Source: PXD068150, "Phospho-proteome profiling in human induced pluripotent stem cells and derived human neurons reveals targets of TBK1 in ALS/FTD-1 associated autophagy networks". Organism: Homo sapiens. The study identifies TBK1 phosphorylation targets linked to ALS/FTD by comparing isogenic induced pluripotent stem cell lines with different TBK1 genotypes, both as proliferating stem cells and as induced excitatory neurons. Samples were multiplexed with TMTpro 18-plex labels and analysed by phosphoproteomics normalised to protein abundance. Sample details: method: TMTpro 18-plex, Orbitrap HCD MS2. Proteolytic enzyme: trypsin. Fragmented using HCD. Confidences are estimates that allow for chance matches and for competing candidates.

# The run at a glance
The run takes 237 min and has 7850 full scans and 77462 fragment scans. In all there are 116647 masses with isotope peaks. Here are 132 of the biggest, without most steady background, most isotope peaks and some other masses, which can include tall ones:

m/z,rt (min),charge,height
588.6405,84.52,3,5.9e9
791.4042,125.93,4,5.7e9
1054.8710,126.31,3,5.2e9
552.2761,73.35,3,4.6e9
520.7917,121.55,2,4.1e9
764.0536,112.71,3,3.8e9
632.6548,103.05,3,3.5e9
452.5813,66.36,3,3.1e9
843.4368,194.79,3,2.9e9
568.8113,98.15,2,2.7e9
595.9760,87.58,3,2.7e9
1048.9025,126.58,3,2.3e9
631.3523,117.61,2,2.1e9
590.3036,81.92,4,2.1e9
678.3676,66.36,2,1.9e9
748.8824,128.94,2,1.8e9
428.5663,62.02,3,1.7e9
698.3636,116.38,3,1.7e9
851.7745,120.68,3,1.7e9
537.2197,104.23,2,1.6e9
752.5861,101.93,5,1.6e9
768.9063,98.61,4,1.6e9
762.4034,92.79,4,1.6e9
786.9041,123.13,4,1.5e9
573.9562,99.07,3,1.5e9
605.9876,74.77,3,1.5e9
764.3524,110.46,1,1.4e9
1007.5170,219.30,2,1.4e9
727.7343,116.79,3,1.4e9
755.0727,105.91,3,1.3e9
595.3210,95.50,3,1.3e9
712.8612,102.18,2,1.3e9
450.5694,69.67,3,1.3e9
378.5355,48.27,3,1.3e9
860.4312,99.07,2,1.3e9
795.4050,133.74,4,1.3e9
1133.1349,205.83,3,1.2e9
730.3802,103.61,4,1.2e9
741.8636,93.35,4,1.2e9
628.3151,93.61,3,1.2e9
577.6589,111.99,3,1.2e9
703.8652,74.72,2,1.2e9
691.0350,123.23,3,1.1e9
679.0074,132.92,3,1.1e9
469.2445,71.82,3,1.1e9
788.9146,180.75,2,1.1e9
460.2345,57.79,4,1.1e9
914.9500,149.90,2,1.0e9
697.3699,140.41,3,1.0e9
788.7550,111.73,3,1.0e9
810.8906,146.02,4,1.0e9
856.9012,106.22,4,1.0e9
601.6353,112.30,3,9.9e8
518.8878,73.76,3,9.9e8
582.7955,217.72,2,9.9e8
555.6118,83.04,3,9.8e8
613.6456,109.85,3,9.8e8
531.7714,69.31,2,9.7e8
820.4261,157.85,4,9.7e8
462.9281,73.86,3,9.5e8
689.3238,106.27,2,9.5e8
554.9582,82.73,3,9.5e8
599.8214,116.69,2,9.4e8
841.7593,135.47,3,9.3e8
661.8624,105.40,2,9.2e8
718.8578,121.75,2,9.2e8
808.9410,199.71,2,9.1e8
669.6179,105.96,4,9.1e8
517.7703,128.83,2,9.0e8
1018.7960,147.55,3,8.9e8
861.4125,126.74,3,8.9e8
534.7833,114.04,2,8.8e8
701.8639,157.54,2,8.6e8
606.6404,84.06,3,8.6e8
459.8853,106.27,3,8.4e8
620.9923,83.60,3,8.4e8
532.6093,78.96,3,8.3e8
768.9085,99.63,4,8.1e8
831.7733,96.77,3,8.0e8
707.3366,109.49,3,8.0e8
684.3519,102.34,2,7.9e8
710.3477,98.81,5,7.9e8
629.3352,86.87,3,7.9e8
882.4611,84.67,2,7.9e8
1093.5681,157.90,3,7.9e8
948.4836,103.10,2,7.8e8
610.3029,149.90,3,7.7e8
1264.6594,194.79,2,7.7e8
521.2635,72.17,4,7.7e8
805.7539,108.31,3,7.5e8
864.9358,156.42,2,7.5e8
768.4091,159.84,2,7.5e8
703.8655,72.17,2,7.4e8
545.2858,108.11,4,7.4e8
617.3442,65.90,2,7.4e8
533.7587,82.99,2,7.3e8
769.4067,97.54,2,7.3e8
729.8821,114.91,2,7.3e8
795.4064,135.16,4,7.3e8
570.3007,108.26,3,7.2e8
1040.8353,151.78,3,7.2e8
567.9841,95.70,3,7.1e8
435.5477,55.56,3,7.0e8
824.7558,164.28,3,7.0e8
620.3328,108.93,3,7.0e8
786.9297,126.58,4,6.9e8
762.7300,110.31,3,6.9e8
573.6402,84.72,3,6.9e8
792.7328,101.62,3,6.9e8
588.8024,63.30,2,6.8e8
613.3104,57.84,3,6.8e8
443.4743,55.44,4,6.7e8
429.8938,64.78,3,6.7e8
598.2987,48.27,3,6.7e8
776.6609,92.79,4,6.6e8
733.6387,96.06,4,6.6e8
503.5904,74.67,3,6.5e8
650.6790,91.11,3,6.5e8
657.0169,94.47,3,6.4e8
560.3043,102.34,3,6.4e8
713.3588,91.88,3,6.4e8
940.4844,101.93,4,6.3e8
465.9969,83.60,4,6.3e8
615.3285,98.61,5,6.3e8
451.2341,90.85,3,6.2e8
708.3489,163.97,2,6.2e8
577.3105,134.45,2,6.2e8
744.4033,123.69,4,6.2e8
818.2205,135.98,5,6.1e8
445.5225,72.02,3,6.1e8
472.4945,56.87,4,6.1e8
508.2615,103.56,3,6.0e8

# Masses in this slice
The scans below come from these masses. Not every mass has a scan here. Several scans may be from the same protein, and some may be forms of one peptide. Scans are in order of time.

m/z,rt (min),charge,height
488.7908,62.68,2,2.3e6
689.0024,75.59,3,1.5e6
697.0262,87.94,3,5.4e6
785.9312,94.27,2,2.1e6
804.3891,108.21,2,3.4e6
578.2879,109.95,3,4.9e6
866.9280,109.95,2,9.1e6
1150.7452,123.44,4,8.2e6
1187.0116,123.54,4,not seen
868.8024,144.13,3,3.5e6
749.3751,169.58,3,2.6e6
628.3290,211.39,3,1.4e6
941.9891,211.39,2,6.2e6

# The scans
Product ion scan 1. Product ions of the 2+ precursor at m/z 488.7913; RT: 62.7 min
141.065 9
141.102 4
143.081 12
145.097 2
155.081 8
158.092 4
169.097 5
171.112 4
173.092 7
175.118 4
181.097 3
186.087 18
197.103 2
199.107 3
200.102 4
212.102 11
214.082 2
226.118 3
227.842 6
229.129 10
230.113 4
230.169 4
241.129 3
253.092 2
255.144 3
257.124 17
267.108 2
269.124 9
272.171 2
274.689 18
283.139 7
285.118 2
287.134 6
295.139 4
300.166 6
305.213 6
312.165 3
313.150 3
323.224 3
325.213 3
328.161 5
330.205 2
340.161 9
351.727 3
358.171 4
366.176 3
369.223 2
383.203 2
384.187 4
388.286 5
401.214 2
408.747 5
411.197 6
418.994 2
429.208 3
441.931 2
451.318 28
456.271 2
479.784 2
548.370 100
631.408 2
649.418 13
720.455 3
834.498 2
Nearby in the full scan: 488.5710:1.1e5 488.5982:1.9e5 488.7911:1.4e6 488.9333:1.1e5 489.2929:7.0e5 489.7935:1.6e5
Annotated peaks:
- y1 +K[+304.2071], 451.318
- y2 +P, 548.370
- y3 +T, 649.418
- y4 +A, 720.455
- y6 +GG, 834.498
- b2 +AA, 143.081
- b3 +G, 200.102
- b4 +G, 257.124
- b5 +A, 328.161
- b6 +T, 429.208
- y3-18, 631.408
- y4-18^2, 351.727
- y6-18^2, 408.747
- b6-18, 411.197
- a4, 229.129
- a5, 300.166
- a6, 401.214
- prec-18^2, 479.784
- AT-28 internal, 145.097
- AT-18 internal, 155.081
- TP-28 internal, 171.112
- AT internal, 173.092
- TP-18 internal, 181.097
- AGG internal, 186.087
- TP internal, 199.107
- GAT-18 internal, 212.102
- GAT internal, 230.113
- GGAT internal, 287.134
- tag ion, 305.213
Suggested sequence: AAGGATPK[+304.2071] (near certain, 99%)
Source protein: Histone H1.2 (H1-2, P16403)

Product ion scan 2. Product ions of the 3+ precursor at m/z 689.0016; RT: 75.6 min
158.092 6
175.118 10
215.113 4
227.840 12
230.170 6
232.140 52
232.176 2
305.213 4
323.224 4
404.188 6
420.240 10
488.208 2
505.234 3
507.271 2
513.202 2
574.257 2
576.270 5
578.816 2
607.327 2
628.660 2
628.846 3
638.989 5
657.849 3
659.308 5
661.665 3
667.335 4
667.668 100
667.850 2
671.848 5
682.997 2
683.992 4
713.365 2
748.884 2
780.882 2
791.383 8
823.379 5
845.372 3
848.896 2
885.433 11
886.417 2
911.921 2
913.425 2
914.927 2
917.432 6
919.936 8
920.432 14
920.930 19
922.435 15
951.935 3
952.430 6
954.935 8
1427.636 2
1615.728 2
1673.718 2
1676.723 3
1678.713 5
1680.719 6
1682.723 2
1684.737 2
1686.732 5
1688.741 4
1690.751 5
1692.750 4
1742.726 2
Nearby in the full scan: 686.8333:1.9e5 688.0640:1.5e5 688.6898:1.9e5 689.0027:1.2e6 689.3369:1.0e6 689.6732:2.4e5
Annotated peaks:
- y1 +R, 175.118
- y2 +G, 232.140
- y4 +GN[+0.9840], 404.188
- y5 +T, 505.234
- y6 +A, 576.270
- y13^2, 823.379
- b1 +[+304.2071]-D, 420.240
- b2 +S, 507.271
- b5^2 +C[+57.0215]GK[+304.2071], 578.816
- b6^2 +G, 607.327
- b7^2 +E, 671.848
- b9^2 +M[+15.9949]A, 780.882
- b12^2 +TGN[+0.9840], 917.432
- y1-17, 158.092
- y2-17, 215.113
- y5-17, 488.208
- y7-64, 659.308
- y9-64, 845.372
- y13-64^2, 791.383
- prec-64^3, 667.668
- prec-18^3, 682.997
- tag ion, 305.213
Suggested sequence: [+304.2071]-DSC[+57.0215]GK[+304.2071]GEM[+15.9949]ATGN[+0.9840]GR (near certain, 99%)
Source protein: Prefoldin subunit 3 (VBP1, P61758)

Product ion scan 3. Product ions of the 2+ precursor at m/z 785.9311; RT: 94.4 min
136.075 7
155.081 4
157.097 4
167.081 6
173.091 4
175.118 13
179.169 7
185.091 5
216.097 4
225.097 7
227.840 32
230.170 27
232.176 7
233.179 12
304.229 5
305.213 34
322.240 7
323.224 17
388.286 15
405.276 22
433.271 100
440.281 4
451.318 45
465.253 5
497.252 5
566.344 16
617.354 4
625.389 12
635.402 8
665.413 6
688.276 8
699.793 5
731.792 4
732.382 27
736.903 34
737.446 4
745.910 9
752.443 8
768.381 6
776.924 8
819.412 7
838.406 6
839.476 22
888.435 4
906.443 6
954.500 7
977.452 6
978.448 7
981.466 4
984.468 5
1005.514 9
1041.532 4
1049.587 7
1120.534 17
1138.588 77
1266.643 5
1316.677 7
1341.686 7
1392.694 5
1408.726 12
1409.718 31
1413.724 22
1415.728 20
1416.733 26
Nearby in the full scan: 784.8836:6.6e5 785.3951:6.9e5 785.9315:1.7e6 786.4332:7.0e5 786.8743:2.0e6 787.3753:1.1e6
Annotated peaks:
- y1 +K[+304.2071], 451.318
- y2 +D, 566.344
- y3 +V, 665.413
- y4 +S, 752.443
- y5 +S, 839.476
- y6 +D, 954.500
- y7 +S, 1041.532
- y8 +P, 1138.588
- b1 +[+304.2071]-Q, 433.271
- b3 +PS, 617.354
- b4 +D, 732.382
- b5 +S, 819.412
- b6 +S, 906.443
- b7 +V, 1005.514
- b8 +D, 1120.534
- b6-18, 888.435
- a1, 405.276
- prec-18^2, 776.924
- PS-28 internal, 157.097
- PS-18 internal, 167.081
- PS internal, 185.091
- tag ion, 305.213
Suggested sequence: [+304.2071]-QPSDSSVDK[+304.2071] (near certain, 99%)
Source protein: Huntingtin (HTT, P42858)

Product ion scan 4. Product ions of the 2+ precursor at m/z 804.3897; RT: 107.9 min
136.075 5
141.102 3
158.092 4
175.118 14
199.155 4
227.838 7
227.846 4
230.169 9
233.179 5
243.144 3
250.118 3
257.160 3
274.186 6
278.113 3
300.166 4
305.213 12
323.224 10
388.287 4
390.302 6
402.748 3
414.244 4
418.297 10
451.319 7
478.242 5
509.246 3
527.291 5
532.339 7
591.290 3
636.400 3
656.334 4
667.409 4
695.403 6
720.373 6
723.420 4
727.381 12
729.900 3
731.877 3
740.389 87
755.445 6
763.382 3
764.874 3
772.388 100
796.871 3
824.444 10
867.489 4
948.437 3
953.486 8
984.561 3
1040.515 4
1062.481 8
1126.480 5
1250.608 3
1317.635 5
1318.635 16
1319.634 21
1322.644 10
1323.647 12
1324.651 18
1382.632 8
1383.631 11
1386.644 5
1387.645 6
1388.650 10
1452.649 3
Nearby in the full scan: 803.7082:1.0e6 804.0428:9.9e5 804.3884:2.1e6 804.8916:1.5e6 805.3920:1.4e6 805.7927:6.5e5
Annotated peaks:
- y1 +R, 175.118
- y2 +V, 274.186
- b1 +[+304.2071]-I, 418.297
- b2 +N, 532.339
- b3 +Y, 695.403
- b4 +E, 824.444
- b5 +E, 953.486
- b6 +S, 1040.515
- y1-17, 158.092
- y2-17, 257.160
- y5-64, 591.290
- y9-64, 1126.480
- a1, 390.302
- a3, 667.409
- prec-64^2, 772.388
- Y immonium, 136.075
- tag ion, 305.213
Suggested sequence: [+304.2071]-INYEESM[+15.9949]M[+15.9949]VR (near certain, 99%)
Source protein: Neuroguidin (NGDN, Q8NEJ9)

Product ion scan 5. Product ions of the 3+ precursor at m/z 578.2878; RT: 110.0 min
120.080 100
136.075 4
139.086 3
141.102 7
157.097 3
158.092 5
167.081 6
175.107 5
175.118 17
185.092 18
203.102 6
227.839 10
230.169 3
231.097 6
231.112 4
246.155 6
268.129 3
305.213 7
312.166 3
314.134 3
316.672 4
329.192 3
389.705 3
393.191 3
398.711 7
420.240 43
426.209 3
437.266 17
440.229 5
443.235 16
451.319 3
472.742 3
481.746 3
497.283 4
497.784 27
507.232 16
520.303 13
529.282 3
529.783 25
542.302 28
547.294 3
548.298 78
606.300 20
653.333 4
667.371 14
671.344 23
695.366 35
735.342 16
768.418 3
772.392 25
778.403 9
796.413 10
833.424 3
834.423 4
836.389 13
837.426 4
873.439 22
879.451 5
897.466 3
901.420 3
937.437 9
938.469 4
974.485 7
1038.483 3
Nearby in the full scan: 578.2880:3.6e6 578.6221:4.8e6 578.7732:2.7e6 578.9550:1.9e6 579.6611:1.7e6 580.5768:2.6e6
Annotated peaks:
- y1 +R, 175.118
- y2 +A, 246.155
- y3 +M[+15.9949], 393.191
- y4 +N, 507.232
- y5 +V, 606.300
- y6 +E, 735.342
- y7 +T, 836.389
- y8 +T, 937.437
- y9 +T, 1038.483
- b1 +[+304.2071]-D, 420.240
- b2 +Q, 548.298
- b3 +F, 695.366
- b4 +T, 796.413
- b5 +T, 897.466
- y1-17, 158.092
- y3-64, 329.192
- y4-64, 443.235
- y5-64, 542.302
- y6-64, 671.344
- y7-64, 772.392
- y8-64, 873.439
- y9-64, 974.485
- b4-18, 778.403
- b5-18, 879.451
- a2, 520.303
- a3, 667.371
- a4, 768.418
- TT-28 internal, 175.107
- TT-18 internal, 185.092
- TT internal, 203.102
- TE internal, 231.097
- F immonium, 120.080
- tag ion, 305.213
Suggested sequence: [+304.2071]-DQFTTTEVNM[+15.9949]AR (near certain, 99%)
Source protein: Prefoldin subunit 3 (VBP1, P61758)

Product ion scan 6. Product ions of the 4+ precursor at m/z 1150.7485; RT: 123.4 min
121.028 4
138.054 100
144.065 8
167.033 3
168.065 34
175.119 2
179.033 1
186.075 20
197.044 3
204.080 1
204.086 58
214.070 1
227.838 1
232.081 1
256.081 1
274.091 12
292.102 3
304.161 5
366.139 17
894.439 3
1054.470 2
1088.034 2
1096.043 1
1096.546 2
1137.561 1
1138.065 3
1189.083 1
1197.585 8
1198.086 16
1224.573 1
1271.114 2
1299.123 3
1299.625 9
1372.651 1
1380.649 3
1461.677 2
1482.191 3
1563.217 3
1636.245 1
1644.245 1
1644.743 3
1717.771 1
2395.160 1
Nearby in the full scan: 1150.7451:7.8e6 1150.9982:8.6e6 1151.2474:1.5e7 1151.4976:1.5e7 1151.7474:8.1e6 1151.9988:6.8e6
Annotated peaks:
- y1 +R, 175.119
- y2 +E, 304.161
- y7, 894.439
- y8 +C[+57.0215], 1054.470
- y10 +AV, 1224.573
- HexNAc fragment oxonium, 138.054
- HexNAc fragment oxonium, 144.065
- HexNAc-2H2O oxonium, 168.065
- HexNAc-H2O oxonium, 186.075
- HexNAc oxonium, 204.086
- NeuAc-H2O oxonium, 274.091
- NeuAc oxonium, 292.102
- HexHexNAc oxonium, 366.139
- Y0^2, 1096.043
- Y1^2, 1197.585
- Y2^2, 1299.123
- Y0^2+i, 1096.546
- Y1^2+i, 1198.086
- Y2^2+i, 1299.625
Suggested sequence: [+304.2071]-N[+2407.8518]TTQFAAVC[+57.0215]PQHLDER picked at isotope +1 (very likely, 90%)
Source protein: Neuroligin-4, X-linked (NLGN4X, Q8N0W4)

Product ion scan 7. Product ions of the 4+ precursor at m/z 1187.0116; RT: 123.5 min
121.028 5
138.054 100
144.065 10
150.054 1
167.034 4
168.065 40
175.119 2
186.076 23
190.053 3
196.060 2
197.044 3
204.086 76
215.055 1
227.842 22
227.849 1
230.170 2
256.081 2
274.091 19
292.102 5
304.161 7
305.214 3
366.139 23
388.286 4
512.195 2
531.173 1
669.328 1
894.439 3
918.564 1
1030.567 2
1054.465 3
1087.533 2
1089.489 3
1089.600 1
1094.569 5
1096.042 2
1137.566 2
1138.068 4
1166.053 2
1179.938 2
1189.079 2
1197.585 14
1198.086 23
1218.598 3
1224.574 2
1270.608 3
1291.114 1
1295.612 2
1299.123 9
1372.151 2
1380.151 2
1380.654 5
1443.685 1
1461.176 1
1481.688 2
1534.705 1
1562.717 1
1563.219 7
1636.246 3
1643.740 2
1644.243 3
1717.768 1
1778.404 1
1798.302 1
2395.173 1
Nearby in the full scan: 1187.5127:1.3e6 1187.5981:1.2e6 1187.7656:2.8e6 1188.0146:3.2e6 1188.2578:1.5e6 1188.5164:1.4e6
Annotated peaks:
- y1 +R, 175.119
- y2 +E, 304.161
- y5 +HLD, 669.328
- y7 +PQ, 894.439
- y8 +C[+57.0215], 1054.465
- y10 +AV, 1224.574
- y11 +A, 1295.612
- HexNAc fragment oxonium, 138.054
- HexNAc fragment oxonium, 144.065
- HexNAc-2H2O oxonium, 168.065
- HexNAc-H2O oxonium, 186.076
- HexNAc oxonium, 204.086
- NeuAc-H2O oxonium, 274.091
- NeuAc oxonium, 292.102
- HexHexNAc oxonium, 366.139
- HexHexNAcFuc oxonium, 512.195
- Y0^2, 1096.042
- Y1^2, 1197.585
- Y1+Fuc^2, 1270.608
- Y2^2, 1299.123
- Y2+Fuc^2, 1372.151
- Y3^2, 1380.151
- Y4^2, 1461.176
- tag ion, 305.214
- Y1^2+i, 1198.086
- Y3^2+i, 1380.654
Suggested sequence: [+304.2071]-N[+2553.9097]TTQFAAVC[+57.0215]PQHLDER (very likely, 90%)
Source protein: Neuroligin-4, X-linked (NLGN4X, Q8N0W4)

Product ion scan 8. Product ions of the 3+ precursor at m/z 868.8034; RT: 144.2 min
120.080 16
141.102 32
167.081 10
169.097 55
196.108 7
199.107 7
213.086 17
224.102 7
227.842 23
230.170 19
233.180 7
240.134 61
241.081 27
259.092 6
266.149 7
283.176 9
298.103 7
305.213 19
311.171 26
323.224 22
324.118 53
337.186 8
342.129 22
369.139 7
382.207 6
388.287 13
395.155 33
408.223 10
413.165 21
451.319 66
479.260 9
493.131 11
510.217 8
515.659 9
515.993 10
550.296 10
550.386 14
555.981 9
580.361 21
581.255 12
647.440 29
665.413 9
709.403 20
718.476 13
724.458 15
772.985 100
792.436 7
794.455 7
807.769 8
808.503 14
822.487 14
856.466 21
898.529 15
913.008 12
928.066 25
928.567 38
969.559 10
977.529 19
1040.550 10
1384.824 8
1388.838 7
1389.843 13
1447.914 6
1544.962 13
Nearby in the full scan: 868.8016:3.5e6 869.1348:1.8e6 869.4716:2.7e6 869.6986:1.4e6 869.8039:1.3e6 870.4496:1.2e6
Annotated peaks:
- y1 +K[+304.2071], 451.319
- y2 +V, 550.386
- y3 +P, 647.440
- y4 +A, 718.476
- y8, 1447.914
- y8^2, 724.458
- y9 +P, 1544.962
- y9^2, 772.985
- y10^2 +A, 808.503
- y13^2 +PAA, 928.066
- b2 +[+42.0106]-SE, 259.092
- b2-18, 241.081
- b3-98, 342.129
- b4-98, 413.165
- b4-18, 493.131
- b5-98, 510.217
- b6-98, 581.255
- APA internal, 240.134
- APP internal, 266.149
- APAA internal, 311.171
- PAAP internal, 337.186
- PAAPA internal, 408.223
- PAAPAA internal, 479.260
- PPAEK[+304.2071]A internal, 898.529
- tag ion, 305.213
- y13^2+i, 928.567
Suggested sequence: [+42.0106]-SET[+79.9663]APAAPAAAPPAEK[+304.2071]APVK[+304.2071] (likely, 75%) / [+42.0106]-S[+79.9663]ETAPAAPAAAPPAEK[+304.2071]APVK[+304.2071] (long shot, 25%)
The peaks do not settle the modification site.
Source protein: Histone H1.2 (H1-2, P16403)

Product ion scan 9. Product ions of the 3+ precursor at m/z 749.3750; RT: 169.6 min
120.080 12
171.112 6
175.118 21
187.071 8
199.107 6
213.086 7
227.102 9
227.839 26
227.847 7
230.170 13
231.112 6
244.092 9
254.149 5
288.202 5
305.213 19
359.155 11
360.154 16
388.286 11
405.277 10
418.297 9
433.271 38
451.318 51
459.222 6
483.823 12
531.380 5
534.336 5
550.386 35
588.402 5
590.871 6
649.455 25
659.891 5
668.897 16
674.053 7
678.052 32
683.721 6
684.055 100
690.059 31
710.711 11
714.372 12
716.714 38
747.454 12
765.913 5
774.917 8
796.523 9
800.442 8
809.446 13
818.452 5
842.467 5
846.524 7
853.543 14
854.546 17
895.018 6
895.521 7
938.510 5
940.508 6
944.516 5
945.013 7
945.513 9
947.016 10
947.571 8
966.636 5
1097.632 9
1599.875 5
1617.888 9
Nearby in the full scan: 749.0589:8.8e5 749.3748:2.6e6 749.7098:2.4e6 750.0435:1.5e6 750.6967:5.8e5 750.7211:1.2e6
Annotated peaks:
- y1 +R, 175.118
- y2 +L, 288.202
- y4 +FV, 534.336
- y5 +K[+304.2071], 966.636
- y5^2, 483.823
- y7^2 +VD, 590.871
- b1 +[+304.2071]-Q, 433.271
- y9-98^2, 668.897
- b4-98, 714.372
- a1, 405.277
- prec-98^3, 716.714
- F immonium, 120.080
- tag ion, 305.213
Suggested sequence: [+304.2071]-QPS[+79.9663]DS[+79.9663]SVDK[+304.2071]FVLR (toss-up, 50%) / [+304.2071]-QPS[+79.9663]DSS[+79.9663]VDK[+304.2071]FVLR (toss-up, 45%)
The peaks do not settle the modification site.
Source protein: Huntingtin (HTT, P42858)

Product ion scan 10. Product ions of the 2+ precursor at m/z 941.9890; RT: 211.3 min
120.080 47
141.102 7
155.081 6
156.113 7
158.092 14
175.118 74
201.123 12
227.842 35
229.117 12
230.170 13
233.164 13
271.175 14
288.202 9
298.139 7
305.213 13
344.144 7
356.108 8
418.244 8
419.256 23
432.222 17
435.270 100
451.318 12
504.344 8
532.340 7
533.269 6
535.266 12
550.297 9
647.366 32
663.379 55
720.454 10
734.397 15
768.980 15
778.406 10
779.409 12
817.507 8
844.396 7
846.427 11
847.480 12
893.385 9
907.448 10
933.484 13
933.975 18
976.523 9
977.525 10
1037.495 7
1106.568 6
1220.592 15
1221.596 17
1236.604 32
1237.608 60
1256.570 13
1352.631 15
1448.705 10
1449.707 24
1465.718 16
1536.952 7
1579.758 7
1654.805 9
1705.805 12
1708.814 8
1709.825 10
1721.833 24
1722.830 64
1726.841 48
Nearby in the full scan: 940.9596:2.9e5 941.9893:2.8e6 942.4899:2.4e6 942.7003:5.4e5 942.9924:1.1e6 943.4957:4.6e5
Annotated peaks:
- y1 +R, 175.118
- y2 +L, 288.202
- y3 +F, 435.270
- y4 +D, 550.297
- y5 +L, 663.379
- y6 +D, 778.406
- y7 +E, 907.448
- y10 +SLE, 1236.604
- b1 +[+304.2071]-N, 419.256
- b2 +L, 532.340
- b3 +D, 647.366
- b4 +S, 734.397
- b5 +L, 847.480
- b6 +E, 976.523
- b8 +ED, 1220.592
- b10 +LD, 1448.705
- y1-17, 158.092
- y2-17, 271.175
- y3-17, 418.244
- y4-17, 533.269
- a2, 504.344
- SL internal, 201.123
- LD internal, 229.117
- DLD internal, 344.144
- F immonium, 120.080
- tag ion, 305.213
- b6+i, 977.525
- b8+i, 1221.596
Suggested sequence: [+304.2071]-NLDSLEEDLDFLR (near certain, 99%)
Source protein: Prefoldin subunit 3 (VBP1, P61758)

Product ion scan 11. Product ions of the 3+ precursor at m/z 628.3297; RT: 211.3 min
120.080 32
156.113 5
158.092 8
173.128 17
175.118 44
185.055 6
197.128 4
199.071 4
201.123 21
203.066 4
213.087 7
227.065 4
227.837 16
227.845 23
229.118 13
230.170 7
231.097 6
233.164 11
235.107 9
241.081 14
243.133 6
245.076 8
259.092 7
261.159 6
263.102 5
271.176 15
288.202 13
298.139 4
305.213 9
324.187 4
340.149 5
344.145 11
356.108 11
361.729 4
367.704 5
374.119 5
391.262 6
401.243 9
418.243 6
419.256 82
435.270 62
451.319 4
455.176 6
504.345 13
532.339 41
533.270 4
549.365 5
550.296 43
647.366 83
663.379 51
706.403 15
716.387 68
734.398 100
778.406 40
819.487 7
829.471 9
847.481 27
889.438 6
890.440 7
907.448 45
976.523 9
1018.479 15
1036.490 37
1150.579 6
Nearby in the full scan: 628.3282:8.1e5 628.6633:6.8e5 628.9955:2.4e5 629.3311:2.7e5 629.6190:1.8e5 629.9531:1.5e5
The same neutral mass as scan 10, in a different charge state and at about the same time. Recurring here: that scan's b6, y1, y2, y3, y4, y5, y6 and y7.
Annotated peaks:
- y1 +R, 175.118
- y2 +L, 288.202
- y3 +F, 435.270
- y4 +D, 550.296
- y5 +L, 663.379
- y6 +D, 778.406
- y7 +E, 907.448
- y8 +E, 1036.490
- b1 +[+304.2071]-N, 419.256
- b2 +L, 532.339
- b3 +D, 647.366
- b4 +S, 734.398
- b5 +L, 847.481
- b6 +E, 976.523
- y1-17, 158.092
- y2-17, 271.176
- y3-17, 418.243
- y4-17, 533.270
- y7-18, 889.438
- y8-18, 1018.479
- b4-18, 716.387
- b5-18, 829.471
- a1, 391.262
- a2, 504.345
- a4, 706.403
- a5, 819.487
- SL-28 internal, 173.128
- DS-18 internal, 185.055
- SL internal, 201.123
- DS internal, 203.066
- ED-18 internal, 227.065
- LD internal, 229.118
- EE-28 internal, 231.097
- FL-28 internal, 233.164
- DF-28 internal, 235.107
- EE-18 internal, 241.081
- LE internal, 243.133
- ED internal, 245.076
- EE internal, 259.092
- FL internal, 261.159
- DF internal, 263.102
- DLD internal, 344.145
- EED-18 internal, 356.108
- EED internal, 374.119
- F immonium, 120.080
- tag ion, 305.213
- y7-18+i, 890.440
Suggested sequence: [+304.2071]-NLDSLEEDLDFLR (near certain, 99%)
Source protein: Prefoldin subunit 3 (VBP1, P61758)

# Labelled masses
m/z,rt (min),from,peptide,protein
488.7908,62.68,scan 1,AAGGATPK[+304.2071],H1-2
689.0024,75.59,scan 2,[+304.2071]-DSC[+57.0215]GK[+304.2071]GEM[+15.9949]ATGN[+0.9840]GR,VBP1
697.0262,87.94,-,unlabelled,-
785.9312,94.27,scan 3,[+304.2071]-QPSDSSVDK[+304.2071],HTT
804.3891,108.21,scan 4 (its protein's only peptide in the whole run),[+304.2071]-INYEESM[+15.9949]M[+15.9949]VR,NGDN (rests on one peptide)
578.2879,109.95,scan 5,[+304.2071]-DQFTTTEVNM[+15.9949]AR,VBP1
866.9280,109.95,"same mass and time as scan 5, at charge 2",[+304.2071]-DQFTTTEVNM[+15.9949]AR,VBP1
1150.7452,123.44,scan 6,[+304.2071]-N[+2407.8518]TTQFAAVC[+57.0215]PQHLDER picked at isotope +1,NLGN4X
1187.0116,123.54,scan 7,[+304.2071]-N[+2553.9097]TTQFAAVC[+57.0215]PQHLDER,NLGN4X
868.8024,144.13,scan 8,[+42.0106]-SET[+79.9663]APAAPAAAPPAEK[+304.2071]APVK[+304.2071] (site uncertain),H1-2
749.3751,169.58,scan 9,[+304.2071]-QPS[+79.9663]DS[+79.9663]SVDK[+304.2071]FVLR (site uncertain),HTT
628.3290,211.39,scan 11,[+304.2071]-NLDSLEEDLDFLR,VBP1
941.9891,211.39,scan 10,[+304.2071]-NLDSLEEDLDFLR,VBP1

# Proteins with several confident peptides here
- Scans 1 and 8: 2 peptides of Histone H1.2 (H1-2, P16403). These scans cover residues 2-21 and 141-148 of its 213 residues.
- Scans 2, 5, 10 and 11: 3 peptides of Prefoldin subunit 3 (VBP1, P61758). These scans cover residues 6-19 and 154-178 of its 197 residues.
- Scans 3 and 9: 2 peptides of Huntingtin (HTT, P42858). These scans cover residues 638-650 of its 3142 residues.